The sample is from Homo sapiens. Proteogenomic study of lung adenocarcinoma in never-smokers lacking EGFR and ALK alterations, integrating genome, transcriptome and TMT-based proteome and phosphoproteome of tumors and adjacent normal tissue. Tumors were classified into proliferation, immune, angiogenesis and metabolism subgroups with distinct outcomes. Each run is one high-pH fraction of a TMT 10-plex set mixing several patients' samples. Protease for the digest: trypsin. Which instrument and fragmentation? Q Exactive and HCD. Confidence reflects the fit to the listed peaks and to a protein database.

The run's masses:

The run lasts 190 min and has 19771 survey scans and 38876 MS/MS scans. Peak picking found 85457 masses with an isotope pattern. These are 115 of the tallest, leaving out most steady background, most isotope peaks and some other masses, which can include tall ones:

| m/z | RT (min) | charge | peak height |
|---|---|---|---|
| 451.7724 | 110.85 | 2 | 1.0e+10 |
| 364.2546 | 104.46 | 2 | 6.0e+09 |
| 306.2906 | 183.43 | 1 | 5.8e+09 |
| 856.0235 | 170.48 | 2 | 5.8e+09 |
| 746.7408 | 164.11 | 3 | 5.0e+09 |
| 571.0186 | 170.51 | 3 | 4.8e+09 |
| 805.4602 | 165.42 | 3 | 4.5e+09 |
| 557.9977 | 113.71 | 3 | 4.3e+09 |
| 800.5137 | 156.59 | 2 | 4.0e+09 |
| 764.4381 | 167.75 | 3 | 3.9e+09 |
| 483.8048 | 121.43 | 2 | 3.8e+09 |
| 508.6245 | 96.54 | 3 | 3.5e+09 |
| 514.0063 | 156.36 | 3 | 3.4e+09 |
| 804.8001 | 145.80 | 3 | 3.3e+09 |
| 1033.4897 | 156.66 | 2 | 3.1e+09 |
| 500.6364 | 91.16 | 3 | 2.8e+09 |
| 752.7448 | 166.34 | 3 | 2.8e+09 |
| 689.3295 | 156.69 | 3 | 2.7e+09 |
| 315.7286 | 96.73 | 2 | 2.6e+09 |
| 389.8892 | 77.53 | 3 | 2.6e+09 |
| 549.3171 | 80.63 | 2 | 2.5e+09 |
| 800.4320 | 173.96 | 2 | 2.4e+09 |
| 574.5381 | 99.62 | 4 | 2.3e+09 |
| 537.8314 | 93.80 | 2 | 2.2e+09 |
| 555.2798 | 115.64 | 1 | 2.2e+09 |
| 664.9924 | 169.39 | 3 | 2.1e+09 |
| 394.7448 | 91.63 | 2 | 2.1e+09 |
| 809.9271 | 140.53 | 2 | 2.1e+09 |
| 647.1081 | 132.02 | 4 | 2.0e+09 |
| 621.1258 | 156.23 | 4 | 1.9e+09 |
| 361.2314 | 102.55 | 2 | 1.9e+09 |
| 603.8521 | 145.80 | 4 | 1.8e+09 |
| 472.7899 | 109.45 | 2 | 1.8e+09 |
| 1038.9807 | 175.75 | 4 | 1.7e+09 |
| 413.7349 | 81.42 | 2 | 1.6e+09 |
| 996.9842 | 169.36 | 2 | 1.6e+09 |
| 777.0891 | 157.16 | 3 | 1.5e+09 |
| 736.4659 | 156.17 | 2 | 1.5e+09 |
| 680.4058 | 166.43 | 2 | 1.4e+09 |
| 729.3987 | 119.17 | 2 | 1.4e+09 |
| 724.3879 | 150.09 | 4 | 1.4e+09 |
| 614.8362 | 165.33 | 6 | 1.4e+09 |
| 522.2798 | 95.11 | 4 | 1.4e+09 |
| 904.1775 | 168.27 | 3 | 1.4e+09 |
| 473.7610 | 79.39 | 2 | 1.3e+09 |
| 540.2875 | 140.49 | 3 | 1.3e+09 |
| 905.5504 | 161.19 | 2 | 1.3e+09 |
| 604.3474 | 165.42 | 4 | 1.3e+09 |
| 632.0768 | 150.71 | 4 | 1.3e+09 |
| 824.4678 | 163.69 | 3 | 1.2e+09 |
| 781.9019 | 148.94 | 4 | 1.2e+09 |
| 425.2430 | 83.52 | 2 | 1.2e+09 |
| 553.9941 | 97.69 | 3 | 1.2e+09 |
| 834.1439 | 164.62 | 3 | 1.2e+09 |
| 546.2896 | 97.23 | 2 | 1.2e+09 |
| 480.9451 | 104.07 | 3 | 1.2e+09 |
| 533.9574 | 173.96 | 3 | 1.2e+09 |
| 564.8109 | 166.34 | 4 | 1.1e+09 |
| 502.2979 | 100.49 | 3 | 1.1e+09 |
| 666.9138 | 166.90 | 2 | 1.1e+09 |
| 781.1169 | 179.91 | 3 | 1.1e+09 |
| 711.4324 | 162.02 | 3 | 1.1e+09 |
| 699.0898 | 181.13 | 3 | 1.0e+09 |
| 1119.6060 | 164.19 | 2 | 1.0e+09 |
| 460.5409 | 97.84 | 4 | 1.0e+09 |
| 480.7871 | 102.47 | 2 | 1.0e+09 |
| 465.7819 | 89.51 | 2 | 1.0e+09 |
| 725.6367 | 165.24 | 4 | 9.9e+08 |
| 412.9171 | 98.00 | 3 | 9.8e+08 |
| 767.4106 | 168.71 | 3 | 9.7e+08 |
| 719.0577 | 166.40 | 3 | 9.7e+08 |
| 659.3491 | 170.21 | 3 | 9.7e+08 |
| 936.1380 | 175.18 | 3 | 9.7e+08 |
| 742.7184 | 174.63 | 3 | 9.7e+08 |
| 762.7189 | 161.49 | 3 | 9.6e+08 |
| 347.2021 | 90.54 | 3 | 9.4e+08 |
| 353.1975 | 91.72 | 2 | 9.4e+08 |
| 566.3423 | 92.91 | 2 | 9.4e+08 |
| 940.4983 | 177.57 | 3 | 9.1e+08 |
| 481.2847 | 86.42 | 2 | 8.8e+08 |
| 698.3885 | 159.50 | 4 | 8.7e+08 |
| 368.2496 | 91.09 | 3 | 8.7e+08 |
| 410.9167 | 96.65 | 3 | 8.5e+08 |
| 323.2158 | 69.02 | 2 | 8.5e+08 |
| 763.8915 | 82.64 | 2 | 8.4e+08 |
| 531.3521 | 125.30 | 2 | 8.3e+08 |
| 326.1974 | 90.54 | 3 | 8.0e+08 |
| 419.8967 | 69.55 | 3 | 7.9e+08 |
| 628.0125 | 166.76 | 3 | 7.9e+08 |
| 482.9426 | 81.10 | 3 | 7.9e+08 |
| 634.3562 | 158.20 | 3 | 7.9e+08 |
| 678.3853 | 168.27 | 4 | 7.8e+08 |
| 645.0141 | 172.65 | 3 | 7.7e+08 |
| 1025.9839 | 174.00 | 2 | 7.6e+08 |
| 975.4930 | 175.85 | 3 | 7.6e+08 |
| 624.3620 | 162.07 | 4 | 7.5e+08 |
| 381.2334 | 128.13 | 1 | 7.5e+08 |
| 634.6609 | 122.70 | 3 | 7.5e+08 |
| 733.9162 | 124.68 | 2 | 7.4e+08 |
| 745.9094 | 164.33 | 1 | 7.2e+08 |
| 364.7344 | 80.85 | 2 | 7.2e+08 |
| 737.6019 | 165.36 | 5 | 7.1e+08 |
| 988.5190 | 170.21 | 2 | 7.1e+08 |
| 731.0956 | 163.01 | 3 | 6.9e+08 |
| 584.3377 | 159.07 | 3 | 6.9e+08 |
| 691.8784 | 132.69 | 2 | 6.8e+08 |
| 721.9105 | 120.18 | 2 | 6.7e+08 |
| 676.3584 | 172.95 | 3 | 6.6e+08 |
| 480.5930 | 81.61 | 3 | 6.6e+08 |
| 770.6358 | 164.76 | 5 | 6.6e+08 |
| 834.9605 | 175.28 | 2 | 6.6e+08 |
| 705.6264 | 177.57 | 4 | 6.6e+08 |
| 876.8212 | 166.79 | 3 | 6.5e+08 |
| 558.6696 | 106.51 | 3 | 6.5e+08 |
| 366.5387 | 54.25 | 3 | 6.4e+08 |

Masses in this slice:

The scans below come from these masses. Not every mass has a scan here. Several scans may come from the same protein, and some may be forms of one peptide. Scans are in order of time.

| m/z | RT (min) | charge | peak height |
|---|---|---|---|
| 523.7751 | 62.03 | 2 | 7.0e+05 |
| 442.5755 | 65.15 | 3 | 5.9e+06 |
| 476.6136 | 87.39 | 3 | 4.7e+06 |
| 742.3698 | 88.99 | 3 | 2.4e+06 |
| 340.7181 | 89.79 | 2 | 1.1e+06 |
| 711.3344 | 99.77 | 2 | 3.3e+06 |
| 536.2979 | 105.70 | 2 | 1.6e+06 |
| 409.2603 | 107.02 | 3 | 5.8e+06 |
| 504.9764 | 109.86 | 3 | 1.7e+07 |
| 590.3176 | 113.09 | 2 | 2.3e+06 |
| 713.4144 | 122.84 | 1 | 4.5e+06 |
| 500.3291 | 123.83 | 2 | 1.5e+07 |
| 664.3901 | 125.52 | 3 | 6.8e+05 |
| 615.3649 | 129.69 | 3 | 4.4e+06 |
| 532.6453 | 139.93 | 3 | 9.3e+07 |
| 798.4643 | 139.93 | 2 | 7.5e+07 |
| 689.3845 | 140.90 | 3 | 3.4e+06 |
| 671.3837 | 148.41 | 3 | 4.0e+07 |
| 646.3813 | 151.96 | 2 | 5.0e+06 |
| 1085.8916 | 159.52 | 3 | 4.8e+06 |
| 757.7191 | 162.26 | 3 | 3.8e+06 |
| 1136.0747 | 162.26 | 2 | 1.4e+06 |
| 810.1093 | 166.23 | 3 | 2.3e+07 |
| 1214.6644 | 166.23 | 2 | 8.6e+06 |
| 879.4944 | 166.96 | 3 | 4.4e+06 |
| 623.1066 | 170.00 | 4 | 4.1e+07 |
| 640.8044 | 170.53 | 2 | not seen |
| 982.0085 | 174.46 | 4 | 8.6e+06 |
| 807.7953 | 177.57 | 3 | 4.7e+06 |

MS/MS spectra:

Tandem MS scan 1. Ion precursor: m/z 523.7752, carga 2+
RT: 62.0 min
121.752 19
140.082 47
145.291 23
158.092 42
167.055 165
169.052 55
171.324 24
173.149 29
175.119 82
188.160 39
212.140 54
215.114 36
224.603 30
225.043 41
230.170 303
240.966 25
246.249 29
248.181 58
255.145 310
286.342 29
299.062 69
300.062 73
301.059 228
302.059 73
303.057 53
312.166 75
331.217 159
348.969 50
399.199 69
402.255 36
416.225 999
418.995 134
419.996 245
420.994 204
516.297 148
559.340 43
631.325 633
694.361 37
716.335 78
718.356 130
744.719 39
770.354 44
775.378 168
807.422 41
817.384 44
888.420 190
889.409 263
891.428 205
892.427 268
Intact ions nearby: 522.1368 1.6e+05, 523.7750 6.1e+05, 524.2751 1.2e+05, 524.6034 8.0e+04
Fragment matches: 175.12 = y1, 416.23 = y4, 716.34 = y7, 331.22 = b1, 402.26 = b2, 516.30 = b3, 631.33 = b4, 718.36 = b5, 775.38 = b6, 158.09 = y1-NH3, 255.15 = y2-NH3, 312.17 = y3-NH3, 399.20 = y4-NH3, 230.17 = cleaved tag
Peptide matches:
1. [+229.1629]-TANDSGPR (99%)
From: Transthyretin (TTR, P02766)

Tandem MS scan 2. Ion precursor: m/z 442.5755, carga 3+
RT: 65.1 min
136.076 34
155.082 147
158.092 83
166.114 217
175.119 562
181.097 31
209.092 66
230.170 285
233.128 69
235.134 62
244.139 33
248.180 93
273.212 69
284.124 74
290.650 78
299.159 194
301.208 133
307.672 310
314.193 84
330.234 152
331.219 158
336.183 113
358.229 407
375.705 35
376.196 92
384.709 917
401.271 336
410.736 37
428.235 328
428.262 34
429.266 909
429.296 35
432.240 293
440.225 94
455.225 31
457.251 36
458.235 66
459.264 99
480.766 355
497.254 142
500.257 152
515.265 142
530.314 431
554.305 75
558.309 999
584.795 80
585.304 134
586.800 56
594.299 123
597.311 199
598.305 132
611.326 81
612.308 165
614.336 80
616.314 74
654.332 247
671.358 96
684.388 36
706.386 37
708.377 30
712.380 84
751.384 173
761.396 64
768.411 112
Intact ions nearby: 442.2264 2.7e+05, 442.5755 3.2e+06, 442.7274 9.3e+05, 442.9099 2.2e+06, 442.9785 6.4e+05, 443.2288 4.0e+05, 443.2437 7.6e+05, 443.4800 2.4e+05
Fragment matches: 175.12 = y1, 331.22 = y2, 166.11 = y2^2, 614.34 = y5, 307.67 = y5^2, 671.36 = y6, 336.18 = y6^2, 768.41 = y7, 384.71 = y7^2, 301.21 = b1, 358.23 = b2, 429.27 = b3, 558.31 = b4, 712.38 = b6, 158.09 = y1-NH3, 314.19 = y2-NH3, 500.26 = y4-NH3, 597.31 = y5-NH3, 299.16 = y5-NH3^2, 654.33 = y6-NH3, 751.38 = y7-NH3, 375.71 = y7-H2O^2, 376.20 = y7-NH3^2, 440.23 = y8-H2O^2, 273.21 = a1, 330.23 = a2, 401.27 = a3, 530.31 = a4, 684.39 = a6, 155.08 = internal PG, 284.12 = internal EPG, 594.30 = internal PGPGER, 230.17 = cleaved tag
Peptide matches:
1. [+229.1629]-AGAEPGPGERR (99%)
From: Protein phosphatase 1 regulatory subunit 12C (PPP1R12C, Q9BZL4)

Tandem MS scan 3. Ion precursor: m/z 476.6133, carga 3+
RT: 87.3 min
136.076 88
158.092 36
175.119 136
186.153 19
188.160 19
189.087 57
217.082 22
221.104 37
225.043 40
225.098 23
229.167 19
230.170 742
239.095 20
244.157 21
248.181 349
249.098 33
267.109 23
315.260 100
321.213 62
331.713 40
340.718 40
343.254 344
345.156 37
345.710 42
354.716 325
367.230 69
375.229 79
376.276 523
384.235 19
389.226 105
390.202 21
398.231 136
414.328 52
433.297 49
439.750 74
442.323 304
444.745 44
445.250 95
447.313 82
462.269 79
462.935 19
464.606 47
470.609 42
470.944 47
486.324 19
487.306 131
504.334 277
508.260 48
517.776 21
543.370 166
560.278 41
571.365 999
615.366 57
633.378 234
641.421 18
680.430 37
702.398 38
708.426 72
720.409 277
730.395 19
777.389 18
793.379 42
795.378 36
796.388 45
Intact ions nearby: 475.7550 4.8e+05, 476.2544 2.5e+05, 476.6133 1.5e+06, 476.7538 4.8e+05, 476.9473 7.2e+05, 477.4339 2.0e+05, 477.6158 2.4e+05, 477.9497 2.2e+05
Fragment matches: 376.28 = y1, 504.33 = y2, 633.38 = y3, 720.41 = y4, 343.25 = b1, 442.32 = b2, 571.37 = b3, 708.43 = b4, 354.72 = b4^2, 398.23 = b5^2, 486.32 = y2-H2O, 487.31 = y2-NH3, 244.16 = y2-NH3^2, 615.37 = y3-H2O, 702.40 = y4-H2O, 345.71 = b4-H2O^2, 389.23 = b5-H2O^2, 517.78 = b7-H2O^2, 315.26 = a1, 414.33 = a2, 543.37 = a3, 680.43 = a4, 470.61 = precursor-H2O^3, 189.09 = internal SE-CO, 217.08 = internal SE, 225.10 = internal HS, 249.10 = internal EH-H2O, 267.11 = internal EH, 230.17 = cleaved tag, 470.94 = precursor-H2O^3 isotope
Peptide matches:
1. [+229.1629]-LVEHSEQK[+229.1629] (99%)
From: Dysferlin (DYSF, O75923)

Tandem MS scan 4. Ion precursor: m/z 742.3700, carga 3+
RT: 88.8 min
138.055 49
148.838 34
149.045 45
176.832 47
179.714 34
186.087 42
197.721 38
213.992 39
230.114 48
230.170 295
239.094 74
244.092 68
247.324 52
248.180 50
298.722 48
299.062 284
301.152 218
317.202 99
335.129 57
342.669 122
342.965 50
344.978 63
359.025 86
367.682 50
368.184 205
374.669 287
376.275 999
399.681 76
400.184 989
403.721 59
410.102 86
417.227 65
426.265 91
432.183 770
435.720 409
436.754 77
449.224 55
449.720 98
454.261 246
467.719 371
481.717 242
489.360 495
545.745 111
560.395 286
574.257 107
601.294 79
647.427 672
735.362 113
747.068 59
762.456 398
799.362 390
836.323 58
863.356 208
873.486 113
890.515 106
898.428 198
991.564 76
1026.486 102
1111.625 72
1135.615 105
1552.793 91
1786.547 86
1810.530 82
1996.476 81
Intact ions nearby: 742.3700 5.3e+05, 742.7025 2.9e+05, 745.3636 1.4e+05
Fragment matches: 376.28 = y1, 489.36 = y2, 560.40 = y3, 647.43 = y4, 762.46 = y5, 890.52 = y6, 991.56 = y7, 1135.62 = y9, 317.20 = b1, 454.26 = b2, 601.29 = b3, 301.15 = b3^2, 374.67 = b4^2, 863.36 = b5, 432.18 = b5^2, 481.72 = b6^2, 545.75 = b7^2, 574.26 = b8^2, 873.49 = y6-NH3, 436.75 = y6-H2O^2, 799.36 = b5-CH4SO, 898.43 = b6-CH4SO, 1026.49 = b7-CH4SO, 426.27 = a2, 186.09 = internal QG, 230.11 = internal TQ, 244.09 = internal QD, 400.18 = internal DVQG, 410.10 = internal M[+15.9949]M[+15.9949]D, 230.17 = cleaved tag
Peptide matches:
1. [+229.1629]-SHM[+15.9949]M[+15.9949]DVQGSTQDSAIK[+229.1629] (99%)
From: Protein disulfide-isomerase A4 (PDIA4, P13667)

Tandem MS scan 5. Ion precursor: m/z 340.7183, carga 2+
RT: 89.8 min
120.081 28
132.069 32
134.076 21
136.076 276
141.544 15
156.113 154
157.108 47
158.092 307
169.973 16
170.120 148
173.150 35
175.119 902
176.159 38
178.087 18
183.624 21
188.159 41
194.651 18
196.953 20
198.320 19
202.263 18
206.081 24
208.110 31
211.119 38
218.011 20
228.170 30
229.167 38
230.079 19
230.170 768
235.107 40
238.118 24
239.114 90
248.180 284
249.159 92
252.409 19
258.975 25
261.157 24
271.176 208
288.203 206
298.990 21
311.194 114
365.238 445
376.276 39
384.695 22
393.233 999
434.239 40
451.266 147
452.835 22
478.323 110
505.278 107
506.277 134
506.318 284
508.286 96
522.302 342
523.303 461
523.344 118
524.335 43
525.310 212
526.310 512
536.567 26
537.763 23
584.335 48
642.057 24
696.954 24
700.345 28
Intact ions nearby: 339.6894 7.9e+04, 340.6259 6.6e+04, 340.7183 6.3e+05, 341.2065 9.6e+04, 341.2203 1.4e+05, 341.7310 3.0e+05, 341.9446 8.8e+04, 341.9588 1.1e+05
Fragment matches: no ion series assigned
Peptide matches: unassigned

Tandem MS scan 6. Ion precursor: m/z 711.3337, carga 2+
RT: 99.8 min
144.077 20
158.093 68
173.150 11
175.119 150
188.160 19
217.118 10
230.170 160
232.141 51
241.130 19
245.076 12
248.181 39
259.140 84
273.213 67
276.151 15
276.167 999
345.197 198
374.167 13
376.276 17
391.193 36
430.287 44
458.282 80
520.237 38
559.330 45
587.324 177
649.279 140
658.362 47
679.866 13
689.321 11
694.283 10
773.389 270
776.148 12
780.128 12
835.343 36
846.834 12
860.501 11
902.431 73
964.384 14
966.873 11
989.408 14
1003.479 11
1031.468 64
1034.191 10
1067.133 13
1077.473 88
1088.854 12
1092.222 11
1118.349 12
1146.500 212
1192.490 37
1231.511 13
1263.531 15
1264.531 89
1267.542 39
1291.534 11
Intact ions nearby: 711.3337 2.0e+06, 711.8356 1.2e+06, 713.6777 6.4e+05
Fragment matches: 175.12 = y1, 276.17 = y2, 391.19 = y3, 520.24 = y4, 649.28 = y5, 835.34 = y7, 964.38 = y8, 1077.47 = y9, 345.20 = b1, 458.28 = b2, 587.32 = b3, 658.36 = b4, 773.39 = b5, 902.43 = b6, 1031.47 = b7, 1146.50 = b8, 158.09 = y1-NH3, 259.14 = y2-NH3, 374.17 = y3-NH3, 430.29 = a2, 559.33 = a3, 1003.48 = a7, 245.08 = internal DE, 230.17 = cleaved tag
Peptide matches:
1. [+229.1629]-DLEADEEDTR (99%)
From: Eukaryotic translation initiation factor 2 subunit 2 (EIF2S2, P20042)

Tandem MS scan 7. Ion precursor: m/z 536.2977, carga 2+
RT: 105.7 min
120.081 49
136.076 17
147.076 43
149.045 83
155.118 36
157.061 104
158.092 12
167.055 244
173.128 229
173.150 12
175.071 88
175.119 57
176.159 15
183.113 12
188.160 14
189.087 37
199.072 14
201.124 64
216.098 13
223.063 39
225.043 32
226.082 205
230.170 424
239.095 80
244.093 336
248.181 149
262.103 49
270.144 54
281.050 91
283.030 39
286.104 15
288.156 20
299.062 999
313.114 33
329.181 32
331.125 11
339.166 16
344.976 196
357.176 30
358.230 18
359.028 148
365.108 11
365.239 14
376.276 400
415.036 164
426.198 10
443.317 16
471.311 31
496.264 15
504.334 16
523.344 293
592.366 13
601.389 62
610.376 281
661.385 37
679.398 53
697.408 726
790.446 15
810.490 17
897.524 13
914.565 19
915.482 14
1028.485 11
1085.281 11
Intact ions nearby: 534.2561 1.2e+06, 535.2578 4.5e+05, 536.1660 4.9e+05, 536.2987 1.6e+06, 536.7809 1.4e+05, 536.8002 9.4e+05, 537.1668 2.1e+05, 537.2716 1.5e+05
Fragment matches: 376.28 = y1, 523.34 = y2, 610.38 = y3, 697.41 = y4, 810.49 = y5, 897.52 = y6, 175.07 = b2, 262.10 = b3, 592.37 = y3-H2O, 679.40 = y4-H2O, 157.06 = b2-H2O, 244.09 = b3-H2O, 357.18 = b4-H2O, 147.08 = a2, 270.14 = internal SSI-H2O, 288.16 = internal SSI, 120.08 = imm F, 230.17 = cleaved tag
Peptide matches:
1. SSSISSFK[+229.1629] (99%)
From: Plastin-2 (LCP1, P13796)

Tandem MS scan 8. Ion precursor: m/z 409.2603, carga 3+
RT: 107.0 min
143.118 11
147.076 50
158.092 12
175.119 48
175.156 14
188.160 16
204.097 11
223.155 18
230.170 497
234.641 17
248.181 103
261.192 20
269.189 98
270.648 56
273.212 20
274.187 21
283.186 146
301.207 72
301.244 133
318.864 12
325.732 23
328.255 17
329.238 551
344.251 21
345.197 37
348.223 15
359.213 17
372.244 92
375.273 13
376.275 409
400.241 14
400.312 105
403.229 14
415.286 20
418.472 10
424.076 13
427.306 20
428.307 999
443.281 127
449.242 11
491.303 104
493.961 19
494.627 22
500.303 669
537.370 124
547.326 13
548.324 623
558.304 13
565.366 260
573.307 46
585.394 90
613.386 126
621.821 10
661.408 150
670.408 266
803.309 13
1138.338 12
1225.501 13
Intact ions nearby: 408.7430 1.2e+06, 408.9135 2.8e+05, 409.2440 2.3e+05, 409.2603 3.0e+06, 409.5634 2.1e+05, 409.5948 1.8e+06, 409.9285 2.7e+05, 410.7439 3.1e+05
Fragment matches: 376.28 = y1, 491.30 = y2, 548.32 = y3, 661.41 = y4, 329.24 = b1, 428.31 = b2, 565.37 = b3, 283.19 = b3^2, 301.24 = a1, 400.31 = a2, 537.37 = a3, 613.39 = precursor^2, 230.17 = cleaved tag
Peptide matches:
1. [+229.1629]-VVHLGDK[+229.1629] (99%)
From: 5'-3' exoribonuclease 1 (XRN1, Q8IZH2)

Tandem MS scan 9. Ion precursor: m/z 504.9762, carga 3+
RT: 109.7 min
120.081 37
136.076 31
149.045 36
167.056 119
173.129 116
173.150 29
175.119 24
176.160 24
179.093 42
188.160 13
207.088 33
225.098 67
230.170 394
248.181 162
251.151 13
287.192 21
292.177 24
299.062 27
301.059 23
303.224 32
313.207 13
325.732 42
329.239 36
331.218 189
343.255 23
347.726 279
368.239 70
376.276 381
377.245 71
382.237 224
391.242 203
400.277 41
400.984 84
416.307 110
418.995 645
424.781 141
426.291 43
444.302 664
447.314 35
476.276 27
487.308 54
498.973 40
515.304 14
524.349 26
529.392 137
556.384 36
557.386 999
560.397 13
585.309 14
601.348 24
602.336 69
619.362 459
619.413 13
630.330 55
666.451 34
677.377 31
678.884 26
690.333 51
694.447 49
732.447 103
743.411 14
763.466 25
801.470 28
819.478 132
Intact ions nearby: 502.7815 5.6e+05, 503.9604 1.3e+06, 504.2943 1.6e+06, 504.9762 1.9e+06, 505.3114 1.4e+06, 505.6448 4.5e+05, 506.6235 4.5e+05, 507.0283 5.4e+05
Fragment matches: 376.28 = y1, 619.36 = y3, 732.45 = y4, 819.48 = y5, 331.22 = b1, 444.30 = b2, 557.39 = b3, 694.45 = b4, 347.73 = b4^2, 391.24 = b5^2, 487.31 = y2-H2O, 601.35 = y3-H2O, 602.34 = y3-NH3, 801.47 = y5-H2O, 426.29 = b2-H2O, 763.47 = b5-H2O, 382.24 = b5-H2O^2, 303.22 = a1, 416.31 = a2, 529.39 = a3, 666.45 = a4, 498.97 = precursor-H2O^3, 207.09 = internal HS-H2O, 225.10 = internal HS, 251.15 = internal IH, 230.17 = cleaved tag
Peptide matches:
1. [+229.1629]-TIIHSINEK[+229.1629] (99%)
From: Integrin beta-6 (ITGB6, P18564)

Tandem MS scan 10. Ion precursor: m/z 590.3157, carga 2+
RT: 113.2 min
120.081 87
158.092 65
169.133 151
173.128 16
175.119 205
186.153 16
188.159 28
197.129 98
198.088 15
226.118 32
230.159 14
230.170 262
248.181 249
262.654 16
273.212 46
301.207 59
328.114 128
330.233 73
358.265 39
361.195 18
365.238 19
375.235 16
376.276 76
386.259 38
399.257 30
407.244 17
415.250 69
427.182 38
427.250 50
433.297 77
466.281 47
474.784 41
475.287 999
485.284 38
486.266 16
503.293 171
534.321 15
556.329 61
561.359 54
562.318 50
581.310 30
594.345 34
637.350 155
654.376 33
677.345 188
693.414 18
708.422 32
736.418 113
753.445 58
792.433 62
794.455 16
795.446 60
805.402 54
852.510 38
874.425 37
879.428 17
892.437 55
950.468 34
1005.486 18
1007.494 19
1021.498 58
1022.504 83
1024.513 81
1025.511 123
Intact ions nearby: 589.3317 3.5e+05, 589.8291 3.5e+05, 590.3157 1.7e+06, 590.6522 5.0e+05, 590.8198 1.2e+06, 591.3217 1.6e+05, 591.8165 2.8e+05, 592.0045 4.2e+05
Fragment matches: 175.12 = y1, 375.24 = y3, 503.29 = y4, 879.43 = y7, 301.21 = b1, 415.25 = b2, 562.32 = b3, 677.35 = b4, 805.40 = b5, 892.44 = b6, 158.09 = y1-NH3, 485.28 = y4-H2O, 486.27 = y4-NH3, 874.43 = b6-H2O, 273.21 = a1, 534.32 = a3, 581.31 = precursor-H2O^2, 120.08 = imm F, 230.17 = cleaved tag
Peptide matches:
1. [+229.1629]-ANFDQSLR (90%)
From: Lipoyl synthase, mitochondrial (LIAS, O43766)

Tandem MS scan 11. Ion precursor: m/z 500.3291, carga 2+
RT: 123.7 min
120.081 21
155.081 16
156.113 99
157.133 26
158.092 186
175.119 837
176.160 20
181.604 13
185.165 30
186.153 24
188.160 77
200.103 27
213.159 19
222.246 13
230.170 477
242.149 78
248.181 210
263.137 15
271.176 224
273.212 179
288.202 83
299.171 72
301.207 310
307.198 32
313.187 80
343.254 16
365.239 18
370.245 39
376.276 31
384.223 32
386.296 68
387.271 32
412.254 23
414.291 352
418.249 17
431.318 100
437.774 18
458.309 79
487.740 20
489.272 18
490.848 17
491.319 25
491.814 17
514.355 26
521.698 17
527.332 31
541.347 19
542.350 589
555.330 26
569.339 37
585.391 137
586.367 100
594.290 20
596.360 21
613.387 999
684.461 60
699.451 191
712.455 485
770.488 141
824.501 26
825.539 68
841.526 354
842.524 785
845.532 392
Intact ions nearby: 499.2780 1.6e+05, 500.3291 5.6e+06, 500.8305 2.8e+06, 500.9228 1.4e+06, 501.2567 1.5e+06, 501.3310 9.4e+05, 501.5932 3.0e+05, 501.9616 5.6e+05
Fragment matches: 175.12 = y1, 288.20 = y2, 387.27 = y3, 458.31 = y4, 586.37 = y5, 699.45 = y6, 301.21 = b1, 414.29 = b2, 542.35 = b3, 613.39 = b4, 712.46 = b5, 825.54 = b6, 158.09 = y1-NH3, 271.18 = y2-NH3, 370.25 = y3-NH3, 569.34 = y5-NH3, 596.36 = b4-NH3, 273.21 = a1, 386.30 = a2, 514.36 = a3, 585.39 = a4, 684.46 = a5, 491.32 = precursor-H2O^2, 491.81 = precursor-NH3^2, 185.17 = internal VL-CO, 200.10 = internal QA, 213.16 = internal VL, 242.15 = internal IQ, 299.17 = internal QAV, 313.19 = internal IQA, 412.25 = internal IQAV, 230.17 = cleaved tag
Peptide matches:
1. [+229.1629]-AIQAVLR (99%)
From: Peroxisomal acyl-coenzyme A oxidase 1 (ACOX1, Q15067)

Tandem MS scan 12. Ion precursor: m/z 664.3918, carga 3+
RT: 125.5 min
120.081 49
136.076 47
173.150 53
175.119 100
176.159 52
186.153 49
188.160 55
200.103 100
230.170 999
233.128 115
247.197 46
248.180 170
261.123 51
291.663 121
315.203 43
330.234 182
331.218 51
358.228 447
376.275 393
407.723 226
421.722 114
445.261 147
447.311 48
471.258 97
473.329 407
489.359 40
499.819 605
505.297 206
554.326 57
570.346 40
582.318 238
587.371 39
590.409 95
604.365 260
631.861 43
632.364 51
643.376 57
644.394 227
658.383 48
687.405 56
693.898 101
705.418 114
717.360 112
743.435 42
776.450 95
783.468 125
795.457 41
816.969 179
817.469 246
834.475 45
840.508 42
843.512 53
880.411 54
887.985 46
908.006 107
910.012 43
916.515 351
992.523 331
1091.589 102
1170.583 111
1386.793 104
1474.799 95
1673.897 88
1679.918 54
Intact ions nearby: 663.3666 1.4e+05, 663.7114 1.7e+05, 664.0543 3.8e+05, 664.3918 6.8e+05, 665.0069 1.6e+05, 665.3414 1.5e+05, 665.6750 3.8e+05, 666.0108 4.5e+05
Fragment matches: 376.28 = y1, 473.33 = y2, 587.37 = y3, 644.39 = y4, 499.82 = y7^2, 643.38 = y10^2, 1386.79 = y11, 693.90 = y11^2, 743.44 = y12^2, 816.97 = y13^2, 358.23 = b1, 505.30 = b2, 604.37 = b3, 705.42 = b4, 776.45 = b5, 992.52 = b7, 1091.59 = b8, 570.35 = y3-NH3, 783.47 = y5-NH3, 687.41 = b4-H2O, 330.23 = a1, 658.38 = precursor-NH3^3, 120.08 = imm F, 230.17 = cleaved tag, 817.47 = y13^2 isotope
Peptide matches:
1. [+229.1629]-QFVTATDVVRGNPK[+229.1629] selected as M+1 (99%)
From: Plastin-2 (LCP1, P13796)

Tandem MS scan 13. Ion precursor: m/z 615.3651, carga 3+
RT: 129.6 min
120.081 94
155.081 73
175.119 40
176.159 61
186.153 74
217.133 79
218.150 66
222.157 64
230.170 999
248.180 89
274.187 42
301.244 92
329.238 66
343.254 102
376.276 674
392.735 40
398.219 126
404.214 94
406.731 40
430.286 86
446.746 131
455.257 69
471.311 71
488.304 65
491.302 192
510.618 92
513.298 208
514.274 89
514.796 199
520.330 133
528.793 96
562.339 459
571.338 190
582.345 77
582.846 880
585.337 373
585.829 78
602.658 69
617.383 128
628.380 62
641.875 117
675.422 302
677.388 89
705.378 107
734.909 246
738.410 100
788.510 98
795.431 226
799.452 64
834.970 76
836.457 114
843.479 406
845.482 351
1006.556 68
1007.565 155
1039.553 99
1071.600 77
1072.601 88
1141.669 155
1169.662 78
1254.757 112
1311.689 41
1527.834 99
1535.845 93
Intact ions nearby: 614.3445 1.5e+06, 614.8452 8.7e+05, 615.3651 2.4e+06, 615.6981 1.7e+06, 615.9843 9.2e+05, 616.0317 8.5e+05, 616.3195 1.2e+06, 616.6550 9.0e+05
Fragment matches: 376.28 = y1, 491.30 = y2, 562.34 = y3, 675.42 = y4, 788.51 = y5, 406.73 = b6^2, 455.26 = b7^2, 528.79 = b8^2, 1169.66 = b9, 585.34 = b9^2, 641.88 = b10^2, 677.39 = b11^2, 734.91 = b12^2, 513.30 = b3-NH3, 738.41 = b5-NH3, 795.43 = b6-NH3, 398.22 = b6-NH3^2, 446.75 = b7-NH3^2, 1039.55 = b8-NH3, 1141.67 = a9, 120.08 = imm F, 230.17 = cleaved tag
Peptide matches:
1. [+229.1629]-GSRPQGPFLIADK[+229.1629] (99%)
From: Matrix metalloproteinase-9 (MMP9, P14780)

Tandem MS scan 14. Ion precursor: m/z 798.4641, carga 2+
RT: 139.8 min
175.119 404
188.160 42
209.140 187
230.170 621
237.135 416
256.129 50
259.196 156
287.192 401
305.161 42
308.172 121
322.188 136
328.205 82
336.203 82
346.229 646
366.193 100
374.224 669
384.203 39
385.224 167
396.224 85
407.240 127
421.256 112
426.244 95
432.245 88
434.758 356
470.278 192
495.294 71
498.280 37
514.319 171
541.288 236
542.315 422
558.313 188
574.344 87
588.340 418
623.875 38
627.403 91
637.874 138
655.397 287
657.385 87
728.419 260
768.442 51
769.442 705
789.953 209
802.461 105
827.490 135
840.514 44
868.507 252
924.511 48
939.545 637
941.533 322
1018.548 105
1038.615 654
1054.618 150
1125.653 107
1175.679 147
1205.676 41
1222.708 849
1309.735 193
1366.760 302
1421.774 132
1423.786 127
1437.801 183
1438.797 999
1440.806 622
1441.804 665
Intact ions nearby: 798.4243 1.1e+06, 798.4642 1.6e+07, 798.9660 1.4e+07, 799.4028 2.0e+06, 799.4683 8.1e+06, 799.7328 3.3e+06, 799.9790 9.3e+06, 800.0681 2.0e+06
Fragment matches: 175.12 = y1, 322.19 = y2, 421.26 = y3, 558.31 = y4, 657.39 = y5, 728.42 = y6, 827.49 = y7, 941.53 = y8, 1054.62 = y9, 1125.65 = y10, 1222.71 = y11, 1309.74 = y12, 287.19 = b1, 374.22 = b2, 542.32 = b4, 655.40 = b5, 769.44 = b6, 868.51 = b7, 939.55 = b8, 1038.62 = b9, 1175.68 = b10, 588.34 = b10^2, 637.87 = b11^2, 305.16 = y2-NH3, 541.29 = y4-NH3, 924.51 = y8-NH3, 1205.68 = y11-NH3, 259.20 = a1, 346.23 = a2, 514.32 = a4, 627.40 = a5, 840.51 = a7, 789.95 = precursor-NH3^2, 209.14 = internal VH-CO, 237.14 = internal VH, 256.13 = internal SPA, 308.17 = internal AVH, 336.20 = internal VHV, 384.20 = internal HVF, 396.22 = internal PAIN, 407.24 = internal VAVH, 495.29 = internal PAINV, 230.17 = cleaved tag
Peptide matches:
1. [+229.1629]-GSPAINVAVHVFR (99%)
From: Transthyretin (TTR, P02766)

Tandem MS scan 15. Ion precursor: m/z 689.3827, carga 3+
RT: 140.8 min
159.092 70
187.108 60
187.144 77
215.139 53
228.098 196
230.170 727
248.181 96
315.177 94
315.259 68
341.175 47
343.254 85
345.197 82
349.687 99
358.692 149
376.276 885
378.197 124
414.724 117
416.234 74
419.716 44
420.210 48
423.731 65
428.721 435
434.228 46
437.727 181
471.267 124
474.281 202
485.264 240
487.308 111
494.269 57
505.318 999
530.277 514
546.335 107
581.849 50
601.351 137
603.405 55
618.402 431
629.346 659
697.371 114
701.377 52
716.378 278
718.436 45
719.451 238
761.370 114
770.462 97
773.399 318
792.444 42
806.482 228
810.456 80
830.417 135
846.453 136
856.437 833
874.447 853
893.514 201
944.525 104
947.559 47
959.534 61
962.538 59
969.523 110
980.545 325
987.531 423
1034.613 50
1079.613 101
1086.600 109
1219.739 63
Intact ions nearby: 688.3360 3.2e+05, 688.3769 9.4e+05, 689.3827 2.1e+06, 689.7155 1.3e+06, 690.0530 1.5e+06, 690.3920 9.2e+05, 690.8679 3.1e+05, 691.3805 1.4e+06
Fragment matches: 376.28 = y1, 505.32 = y2, 618.40 = y3, 719.45 = y4, 806.48 = y5, 893.51 = y6, 980.55 = y7, 1079.61 = y8, 345.20 = b1, 416.23 = b2, 530.28 = b3, 629.35 = b4, 716.38 = b5, 773.40 = b6, 874.45 = b7, 987.53 = b8, 1086.60 = b9, 487.31 = y2-H2O, 962.54 = y7-H2O, 856.44 = b7-H2O, 969.52 = b8-H2O, 601.35 = a4, 846.45 = a7, 959.53 = a8, 187.11 = internal VS, 187.14 = internal TL-CO, 215.14 = internal TL, 230.17 = cleaved tag
Peptide matches:
1. [+229.1629]-DANVSGTLVSSSTLEK[+229.1629] (99%)
From: PRKC apoptosis WT1 regulator protein (PAWR, Q96IZ0)

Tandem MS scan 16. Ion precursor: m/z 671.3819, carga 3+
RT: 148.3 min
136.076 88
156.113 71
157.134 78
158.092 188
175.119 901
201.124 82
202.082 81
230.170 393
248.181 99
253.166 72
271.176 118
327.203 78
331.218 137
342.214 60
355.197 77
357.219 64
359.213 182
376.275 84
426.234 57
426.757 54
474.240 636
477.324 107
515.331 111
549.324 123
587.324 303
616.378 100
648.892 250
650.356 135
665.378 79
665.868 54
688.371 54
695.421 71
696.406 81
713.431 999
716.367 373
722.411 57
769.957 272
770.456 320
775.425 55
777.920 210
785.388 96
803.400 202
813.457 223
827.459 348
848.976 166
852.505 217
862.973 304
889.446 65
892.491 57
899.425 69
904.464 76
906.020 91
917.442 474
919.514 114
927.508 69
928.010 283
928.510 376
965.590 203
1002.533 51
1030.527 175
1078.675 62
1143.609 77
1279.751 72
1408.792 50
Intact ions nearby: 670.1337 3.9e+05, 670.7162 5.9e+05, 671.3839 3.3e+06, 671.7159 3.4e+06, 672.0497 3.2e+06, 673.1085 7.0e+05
Fragment matches: 175.12 = y1, 515.33 = y5, 616.38 = y6, 713.43 = y7, 357.22 = y7^2, 648.89 = y12^2, 769.96 = y14^2, 359.21 = b1, 474.24 = b2, 587.32 = b3, 716.37 = b4, 803.40 = b5, 917.44 = b6, 1030.53 = b7, 1143.61 = b8, 650.36 = b9^2, 777.92 = b12^2, 827.46 = b13^2, 862.97 = b14^2, 919.51 = b15^2, 158.09 = y1-NH3, 271.18 = y2-NH3, 342.21 = y3-NH3, 695.42 = y7-H2O, 696.41 = y7-NH3, 852.51 = y8-NH3, 426.76 = y8-NH3^2, 965.59 = y9-NH3, 1078.68 = y10-NH3, 1279.75 = y12-NH3, 1408.79 = y13-NH3, 785.39 = b5-H2O, 899.43 = b6-H2O, 331.22 = a1, 688.37 = a4, 889.45 = a6, 1002.53 = a7, 665.38 = precursor-H2O^3, 202.08 = internal SN, 355.20 = internal PTGV, 426.23 = internal PTGVA, 230.17 = cleaved tag, 770.46 = y14^2 isotope
Peptide matches:
1. [+229.1629]-EDIESNLLRPTGVALR (99%)
From: Dysferlin (DYSF, O75923)

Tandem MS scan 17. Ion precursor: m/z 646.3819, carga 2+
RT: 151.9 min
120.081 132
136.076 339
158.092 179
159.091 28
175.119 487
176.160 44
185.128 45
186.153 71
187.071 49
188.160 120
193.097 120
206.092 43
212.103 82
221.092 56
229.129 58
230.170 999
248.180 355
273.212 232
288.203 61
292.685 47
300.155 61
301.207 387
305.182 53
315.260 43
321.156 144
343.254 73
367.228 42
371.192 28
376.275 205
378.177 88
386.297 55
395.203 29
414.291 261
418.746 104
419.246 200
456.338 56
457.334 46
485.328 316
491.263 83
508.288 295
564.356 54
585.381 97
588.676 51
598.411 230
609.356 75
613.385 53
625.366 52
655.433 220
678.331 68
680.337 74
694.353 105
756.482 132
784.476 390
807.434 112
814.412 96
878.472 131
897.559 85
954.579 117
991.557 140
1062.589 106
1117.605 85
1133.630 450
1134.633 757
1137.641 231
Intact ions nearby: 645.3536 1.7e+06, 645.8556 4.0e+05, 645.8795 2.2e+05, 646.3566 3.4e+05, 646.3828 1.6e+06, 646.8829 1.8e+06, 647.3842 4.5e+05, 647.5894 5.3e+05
Fragment matches: 175.12 = y1, 395.20 = y3, 508.29 = y4, 694.35 = y6, 807.43 = y7, 878.47 = y8, 991.56 = y9, 301.21 = b1, 414.29 = b2, 485.33 = b3, 598.41 = b4, 655.43 = b5, 784.48 = b6, 897.56 = b7, 954.58 = b8, 158.09 = y1-NH3, 321.16 = y2-NH3, 378.18 = y3-NH3, 491.26 = y4-NH3, 273.21 = a1, 386.30 = a2, 457.33 = a3, 756.48 = a6, 185.13 = internal LA, 187.07 = internal GE, 193.10 = internal GY-CO, 221.09 = internal GY, 300.16 = internal LGE, 371.19 = internal ALGE, 136.08 = imm Y, 230.17 = cleaved tag
Peptide matches:
1. [+229.1629]-ALALGELGYR (99%)
From: Nicotinate phosphoribosyltransferase (NAPRT, Q6XQN6)

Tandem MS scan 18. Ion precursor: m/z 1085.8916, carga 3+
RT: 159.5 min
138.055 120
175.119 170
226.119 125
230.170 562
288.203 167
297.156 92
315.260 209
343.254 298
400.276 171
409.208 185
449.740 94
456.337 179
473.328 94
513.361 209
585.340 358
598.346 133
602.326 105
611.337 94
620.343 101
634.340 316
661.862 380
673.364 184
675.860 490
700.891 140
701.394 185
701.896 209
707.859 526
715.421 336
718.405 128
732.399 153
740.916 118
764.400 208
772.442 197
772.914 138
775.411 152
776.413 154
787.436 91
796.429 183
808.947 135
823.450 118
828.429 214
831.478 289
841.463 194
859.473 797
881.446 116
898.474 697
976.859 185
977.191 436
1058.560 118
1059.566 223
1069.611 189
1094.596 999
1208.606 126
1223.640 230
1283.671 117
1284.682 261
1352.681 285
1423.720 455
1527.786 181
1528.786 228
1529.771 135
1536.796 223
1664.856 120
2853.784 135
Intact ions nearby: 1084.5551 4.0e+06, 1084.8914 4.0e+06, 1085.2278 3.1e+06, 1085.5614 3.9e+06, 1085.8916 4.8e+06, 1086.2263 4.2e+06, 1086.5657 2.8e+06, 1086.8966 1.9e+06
Fragment matches: 175.12 = y1, 288.20 = y2, 602.33 = y5, 673.36 = y6, 898.47 = y8, 449.74 = y8^2, 1094.60 = y10, 1223.64 = y11, 1352.68 = y12, 1423.72 = y13, 1536.80 = y14, 1664.86 = y15, 343.25 = b1, 456.34 = b2, 513.36 = b3, 715.42 = b5, 772.44 = b6, 859.47 = b7, 1069.61 = b9, 881.45 = y8-NH3, 841.46 = b7-H2O, 1527.79 = b13-CH4SO, 315.26 = a1, 831.48 = a7, 226.12 = internal PQ, 297.16 = internal PQA, 230.17 = cleaved tag, 1528.79 = b13-CH4SO isotope
Peptide matches:
1. [+229.1629]-LLGSDGSPLM[+15.9949]DM[+15.9949]LQLAEEPVPQAGQELR (90%)
From: Nicotinate phosphoribosyltransferase (NAPRT, Q6XQN6)

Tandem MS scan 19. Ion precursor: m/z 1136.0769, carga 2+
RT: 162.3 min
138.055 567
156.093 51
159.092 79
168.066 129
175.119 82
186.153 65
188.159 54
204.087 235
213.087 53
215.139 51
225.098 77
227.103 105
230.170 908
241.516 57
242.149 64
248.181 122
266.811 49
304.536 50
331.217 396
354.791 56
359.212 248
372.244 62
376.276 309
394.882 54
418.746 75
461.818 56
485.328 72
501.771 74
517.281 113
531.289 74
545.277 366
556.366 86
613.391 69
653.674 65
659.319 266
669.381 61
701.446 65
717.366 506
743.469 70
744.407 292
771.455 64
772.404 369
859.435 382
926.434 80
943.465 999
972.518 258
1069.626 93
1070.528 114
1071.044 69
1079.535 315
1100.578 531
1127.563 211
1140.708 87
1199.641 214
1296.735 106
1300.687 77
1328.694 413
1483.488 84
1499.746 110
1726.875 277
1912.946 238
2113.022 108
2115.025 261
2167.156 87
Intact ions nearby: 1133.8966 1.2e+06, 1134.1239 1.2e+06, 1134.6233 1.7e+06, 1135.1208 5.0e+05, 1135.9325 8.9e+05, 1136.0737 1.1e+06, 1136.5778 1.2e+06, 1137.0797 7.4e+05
Fragment matches: 531.29 = y4, 717.37 = y5, 943.47 = y7, 1499.75 = y12, 1726.88 = y15, 1912.95 = y17, 359.21 = b1, 545.28 = b3, 659.32 = b5, 772.40 = b6, 859.44 = b7, 972.52 = b8, 1100.58 = b9, 1199.64 = b10, 1328.69 = b11, 1070.53 = b17^2, 926.43 = y7-NH3, 331.22 = a1, 517.28 = a3, 744.41 = a6, 1300.69 = a11, 1127.56 = precursor-NH3^2, 227.10 = internal EP, 242.15 = internal LQ, 159.09 = imm W, 230.17 = cleaved tag
Peptide matches:
1. [+229.1629]-EGEGGLSLQVEPEWRNEL (99%)
From: Helicase MOV-10 (MOV10, Q9HCE1)

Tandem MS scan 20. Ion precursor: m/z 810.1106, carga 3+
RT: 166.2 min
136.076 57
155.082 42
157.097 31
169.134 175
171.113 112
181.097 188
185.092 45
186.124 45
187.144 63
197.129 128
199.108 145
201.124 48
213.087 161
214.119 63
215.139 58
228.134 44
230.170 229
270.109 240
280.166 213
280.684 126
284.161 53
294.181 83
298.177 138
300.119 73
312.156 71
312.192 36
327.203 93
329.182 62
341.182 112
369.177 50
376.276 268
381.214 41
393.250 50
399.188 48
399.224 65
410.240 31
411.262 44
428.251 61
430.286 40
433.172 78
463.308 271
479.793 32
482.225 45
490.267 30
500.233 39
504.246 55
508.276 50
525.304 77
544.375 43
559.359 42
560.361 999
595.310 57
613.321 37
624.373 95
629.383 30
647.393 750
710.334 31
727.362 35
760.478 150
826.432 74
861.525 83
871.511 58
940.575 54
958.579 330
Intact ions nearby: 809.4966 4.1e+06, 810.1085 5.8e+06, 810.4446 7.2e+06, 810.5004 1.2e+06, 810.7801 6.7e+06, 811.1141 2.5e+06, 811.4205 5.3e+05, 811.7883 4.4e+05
Fragment matches: 376.28 = y1, 463.31 = y2, 560.36 = y3, 280.68 = y3^2, 647.39 = y4, 760.48 = y5, 861.53 = y6, 958.58 = y7, 479.79 = y7^2, 300.12 = b3, 399.19 = b4, 500.23 = b5, 613.32 = b6, 727.36 = b7, 826.43 = b8, 629.38 = y4-H2O, 940.58 = y7-H2O, 482.23 = b5-H2O, 595.31 = b6-H2O, 710.33 = b7-NH3, 155.08 = internal GP, 157.10 = internal SP-CO, 169.13 = internal PV-CO, 171.11 = internal PT-CO, 181.10 = internal PT-H2O, 185.09 = internal SP, 186.12 = internal NV-CO, 187.14 = internal TL-CO, 197.13 = internal PV, 199.11 = internal PT, 201.12 = internal VT, 213.09 = internal DP, 214.12 = internal NV, 215.14 = internal TL, 228.13 = internal LN, 270.11 = internal GPD, 280.17 = internal PVT-H2O, 294.18 = internal PTI-H2O, 298.18 = internal PVT, 312.16 = internal DPV, 312.19 = internal PTI, 327.20 = internal LNV, 329.18 = internal TLN, 369.18 = internal GPDV, 399.22 = internal PTIS, 411.26 = internal PVTL, 428.25 = internal VTLN, 433.17 = internal YGPD, 490.27 = internal NVLY, 525.30 = internal PVTLN, 624.37 = internal PVTLNV, 136.08 = imm Y, 230.17 = cleaved tag
Peptide matches:
1. SDPVTLNVLYGPDVPTISPSK[+229.1629] (99%)
From: Cell adhesion molecule CEACAM6 (CEACAM6, P40199)

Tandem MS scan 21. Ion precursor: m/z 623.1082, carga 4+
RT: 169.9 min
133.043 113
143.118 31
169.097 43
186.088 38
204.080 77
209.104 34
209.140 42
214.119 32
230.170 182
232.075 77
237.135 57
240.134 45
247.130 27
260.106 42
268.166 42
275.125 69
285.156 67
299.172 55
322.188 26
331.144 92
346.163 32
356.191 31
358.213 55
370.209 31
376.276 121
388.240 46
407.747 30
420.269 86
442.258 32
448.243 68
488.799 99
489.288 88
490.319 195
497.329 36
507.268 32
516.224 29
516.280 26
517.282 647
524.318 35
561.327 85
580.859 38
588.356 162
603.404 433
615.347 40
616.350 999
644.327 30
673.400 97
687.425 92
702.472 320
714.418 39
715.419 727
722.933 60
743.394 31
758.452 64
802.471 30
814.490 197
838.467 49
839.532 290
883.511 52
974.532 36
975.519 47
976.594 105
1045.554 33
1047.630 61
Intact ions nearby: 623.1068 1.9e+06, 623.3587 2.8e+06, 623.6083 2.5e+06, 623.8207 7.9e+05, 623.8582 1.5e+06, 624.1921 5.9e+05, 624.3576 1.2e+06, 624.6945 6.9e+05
Fragment matches: 376.28 = y1, 490.32 = y2, 603.40 = y3, 702.47 = y4, 839.53 = y5, 420.27 = y5^2, 976.59 = y6, 488.80 = y6^2, 1047.63 = y7, 524.32 = y7^2, 580.86 = y8^2, 673.40 = y10^2, 722.93 = y11^2, 758.45 = y12^2, 838.47 = y13^2, 388.24 = b2, 517.28 = b3, 616.35 = b4, 715.42 = b5, 814.49 = b6, 1045.55 = b8, 714.42 = y11-NH3^2, 489.29 = a3, 588.36 = a4, 687.43 = a5, 186.09 = internal NA, 204.08 = internal C[+57.0215]A-CO, 209.10 = internal AH, 209.14 = internal HV-CO, 214.12 = internal VN, 232.08 = internal C[+57.0215]A, 237.14 = internal HV, 247.13 = internal HH-CO, 260.11 = internal VC[+57.0215], 275.13 = internal HH, 285.16 = internal AVN, 299.17 = internal NAL, 322.19 = internal LAH, 331.14 = internal VC[+57.0215]A, 346.16 = internal AHH, 356.19 = internal AVNA, 370.21 = internal NALA, 133.04 = imm C(cam), 230.17 = cleaved tag
Peptide matches:
1. [+229.1629]-GTEVVVC[+57.0215]AVNALAHHVLNK[+229.1629] (99%)
From: Mitochondrial enolase superfamily member 1 (ENOSF1, Q7L5Y1)

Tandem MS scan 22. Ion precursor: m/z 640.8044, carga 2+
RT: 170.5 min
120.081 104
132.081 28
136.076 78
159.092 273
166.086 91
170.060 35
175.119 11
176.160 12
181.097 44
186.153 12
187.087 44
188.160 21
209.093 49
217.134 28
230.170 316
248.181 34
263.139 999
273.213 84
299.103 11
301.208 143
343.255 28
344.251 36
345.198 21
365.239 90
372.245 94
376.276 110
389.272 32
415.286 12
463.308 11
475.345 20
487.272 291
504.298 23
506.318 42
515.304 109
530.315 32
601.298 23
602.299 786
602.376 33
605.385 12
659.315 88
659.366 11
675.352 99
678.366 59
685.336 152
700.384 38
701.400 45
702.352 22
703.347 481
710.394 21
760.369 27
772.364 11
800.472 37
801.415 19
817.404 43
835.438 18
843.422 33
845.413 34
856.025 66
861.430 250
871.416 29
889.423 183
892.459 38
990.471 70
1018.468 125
Fragment matches: 166.09 = y1, 263.14 = y2, 301.21 = b1, 372.25 = b2, 487.27 = b3, 602.30 = b4, 703.35 = b5, 889.42 = b6, 1018.47 = b7, 685.34 = b5-H2O, 871.42 = b6-H2O, 273.21 = a1, 344.25 = a2, 675.35 = a5, 861.43 = a6, 990.47 = a7, 120.08 = imm F, 159.09 = imm W, 230.17 = cleaved tag
Peptide matches:
1. [+229.1629]-AADDTWEPF (99%)
From: Transthyretin (TTR, P02766)

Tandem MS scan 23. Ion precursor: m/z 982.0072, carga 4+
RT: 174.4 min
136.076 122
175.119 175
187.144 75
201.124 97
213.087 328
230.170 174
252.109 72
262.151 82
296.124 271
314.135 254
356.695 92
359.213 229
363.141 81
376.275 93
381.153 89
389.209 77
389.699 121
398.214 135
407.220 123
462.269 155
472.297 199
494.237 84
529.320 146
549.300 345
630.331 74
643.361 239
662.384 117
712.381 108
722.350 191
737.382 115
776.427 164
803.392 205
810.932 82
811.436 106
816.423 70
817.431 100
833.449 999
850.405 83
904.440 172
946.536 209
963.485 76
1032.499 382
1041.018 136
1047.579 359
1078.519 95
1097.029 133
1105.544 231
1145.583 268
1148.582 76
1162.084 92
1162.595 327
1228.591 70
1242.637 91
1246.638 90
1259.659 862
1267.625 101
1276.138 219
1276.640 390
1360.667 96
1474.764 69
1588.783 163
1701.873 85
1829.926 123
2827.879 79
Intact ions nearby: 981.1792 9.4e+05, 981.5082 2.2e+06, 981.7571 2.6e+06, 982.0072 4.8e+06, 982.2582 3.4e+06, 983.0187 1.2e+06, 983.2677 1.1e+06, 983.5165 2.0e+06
Fragment matches: 175.12 = y1, 262.15 = y2, 462.27 = y4, 549.30 = y5, 662.38 = y6, 776.43 = y7, 833.45 = y8, 946.54 = y9, 1047.58 = y10, 1259.66 = y12, 630.33 = y12^2, 359.21 = b1, 472.30 = b2, 529.32 = b3, 643.36 = b4, 803.39 = b5, 904.44 = b6, 1032.50 = b7, 1145.58 = b8, 1246.64 = b9, 1360.67 = b10, 1588.78 = b12, 1701.87 = b13, 1829.93 = b14, 1041.02 = b16^2, 1105.54 = b17^2, 1162.08 = b18^2, 1276.14 = b20^2, 816.42 = y8-NH3, 1242.64 = y12-NH3, 1097.03 = b17-NH3^2, 1267.63 = b20-NH3^2, 201.12 = internal LS, 213.09 = internal PD, 252.11 = internal HN, 296.12 = internal PDT-H2O, 314.14 = internal PDT, 363.14 = internal HNE-H2O, 381.15 = internal HNE, 494.24 = internal DLQH, 230.17 = cleaved tag, 817.43 = y8-NH3 isotope, 1162.60 = b18^2 isotope, 1276.64 = b20^2 isotope
Peptide matches:
1. [+229.1629]-EIGNC[+57.0215]TQITNLDLQHNELLDLPDTIGNLSSLSR selected as M+2 (99%)
From: Leucine-rich repeat protein SHOC-2 (SHOC2, Q9UQ13)

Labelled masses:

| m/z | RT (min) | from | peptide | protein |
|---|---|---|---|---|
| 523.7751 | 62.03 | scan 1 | [+229.1629]-TANDSGPR | TTR |
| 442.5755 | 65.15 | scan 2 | [+229.1629]-AGAEPGPGERR | PPP1R12C |
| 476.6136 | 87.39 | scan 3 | [+229.1629]-LVEHSEQK[+229.1629] | DYSF |
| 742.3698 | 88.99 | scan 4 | [+229.1629]-SHM[+15.9949]M[+15.9949]DVQGSTQDSAIK[+229.1629] | PDIA4 |
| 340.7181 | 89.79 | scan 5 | unknown | - |
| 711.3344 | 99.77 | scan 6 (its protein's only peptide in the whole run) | [+229.1629]-DLEADEEDTR | EIF2S2 (rests on one peptide) |
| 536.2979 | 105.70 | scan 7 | SSSISSFK[+229.1629] | LCP1 |
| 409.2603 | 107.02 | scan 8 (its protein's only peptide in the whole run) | [+229.1629]-VVHLGDK[+229.1629] | XRN1 (rests on one peptide) |
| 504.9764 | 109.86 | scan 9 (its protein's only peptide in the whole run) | [+229.1629]-TIIHSINEK[+229.1629] | ITGB6 (rests on one peptide) |
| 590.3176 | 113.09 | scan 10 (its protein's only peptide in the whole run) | [+229.1629]-ANFDQSLR | LIAS (rests on one peptide) |
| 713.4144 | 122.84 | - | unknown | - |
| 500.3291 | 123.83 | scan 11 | [+229.1629]-AIQAVLR | ACOX1 |
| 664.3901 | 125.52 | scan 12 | [+229.1629]-QFVTATDVVRGNPK[+229.1629] selected as M+1 | LCP1 |
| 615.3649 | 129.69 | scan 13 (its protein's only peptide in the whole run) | [+229.1629]-GSRPQGPFLIADK[+229.1629] | MMP9 (rests on one peptide) |
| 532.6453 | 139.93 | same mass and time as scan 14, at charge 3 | [+229.1629]-GSPAINVAVHVFR | TTR |
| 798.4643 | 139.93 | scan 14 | [+229.1629]-GSPAINVAVHVFR | TTR |
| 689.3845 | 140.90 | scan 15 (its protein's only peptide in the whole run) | [+229.1629]-DANVSGTLVSSSTLEK[+229.1629] | PAWR (rests on one peptide) |
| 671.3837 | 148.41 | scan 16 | [+229.1629]-EDIESNLLRPTGVALR | DYSF |
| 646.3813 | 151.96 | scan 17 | [+229.1629]-ALALGELGYR | NAPRT |
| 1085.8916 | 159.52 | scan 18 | [+229.1629]-LLGSDGSPLM[+15.9949]DM[+15.9949]LQLAEEPVPQAGQELR | NAPRT |
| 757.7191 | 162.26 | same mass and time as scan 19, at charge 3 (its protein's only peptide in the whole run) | [+229.1629]-EGEGGLSLQVEPEWRNEL | MOV10 (rests on one peptide) |
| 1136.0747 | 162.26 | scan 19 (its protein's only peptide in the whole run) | [+229.1629]-EGEGGLSLQVEPEWRNEL | MOV10 (rests on one peptide) |
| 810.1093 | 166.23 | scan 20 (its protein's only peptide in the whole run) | SDPVTLNVLYGPDVPTISPSK[+229.1629] | CEACAM6 (rests on one peptide) |
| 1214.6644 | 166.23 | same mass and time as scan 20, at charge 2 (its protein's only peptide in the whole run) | SDPVTLNVLYGPDVPTISPSK[+229.1629] | CEACAM6 (rests on one peptide) |
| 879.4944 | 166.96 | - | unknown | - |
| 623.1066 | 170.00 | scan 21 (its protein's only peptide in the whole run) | [+229.1629]-GTEVVVC[+57.0215]AVNALAHHVLNK[+229.1629] | ENOSF1 (rests on one peptide) |
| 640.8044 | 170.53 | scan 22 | [+229.1629]-AADDTWEPF | TTR |
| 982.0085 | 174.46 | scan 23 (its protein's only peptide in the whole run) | [+229.1629]-EIGNC[+57.0215]TQITNLDLQHNELLDLPDTIGNLSSLSR selected as M+2 | SHOC2 (rests on one peptide) |
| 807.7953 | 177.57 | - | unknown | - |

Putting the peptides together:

- Scans 1, 14 and 22: 3 peptides of Transthyretin (TTR, P02766). These scans cover residues 42-54, 56-64 and 116-123 of its 147 residues.
- Scans 3 and 16: 2 peptides of Dysferlin (DYSF, O75923). These scans cover residues 362-377 and 564-571 of its 2080 residues.
- Scans 7 and 12: 2 peptides of Plastin-2 (LCP1, P13796). These scans cover residues 348-361 and 535-542 of its 627 residues.
- Scans 17 and 18: 2 peptides of Nicotinate phosphoribosyltransferase (NAPRT, Q6XQN6). These scans cover residues 304-313 and 426-453 of its 538 residues.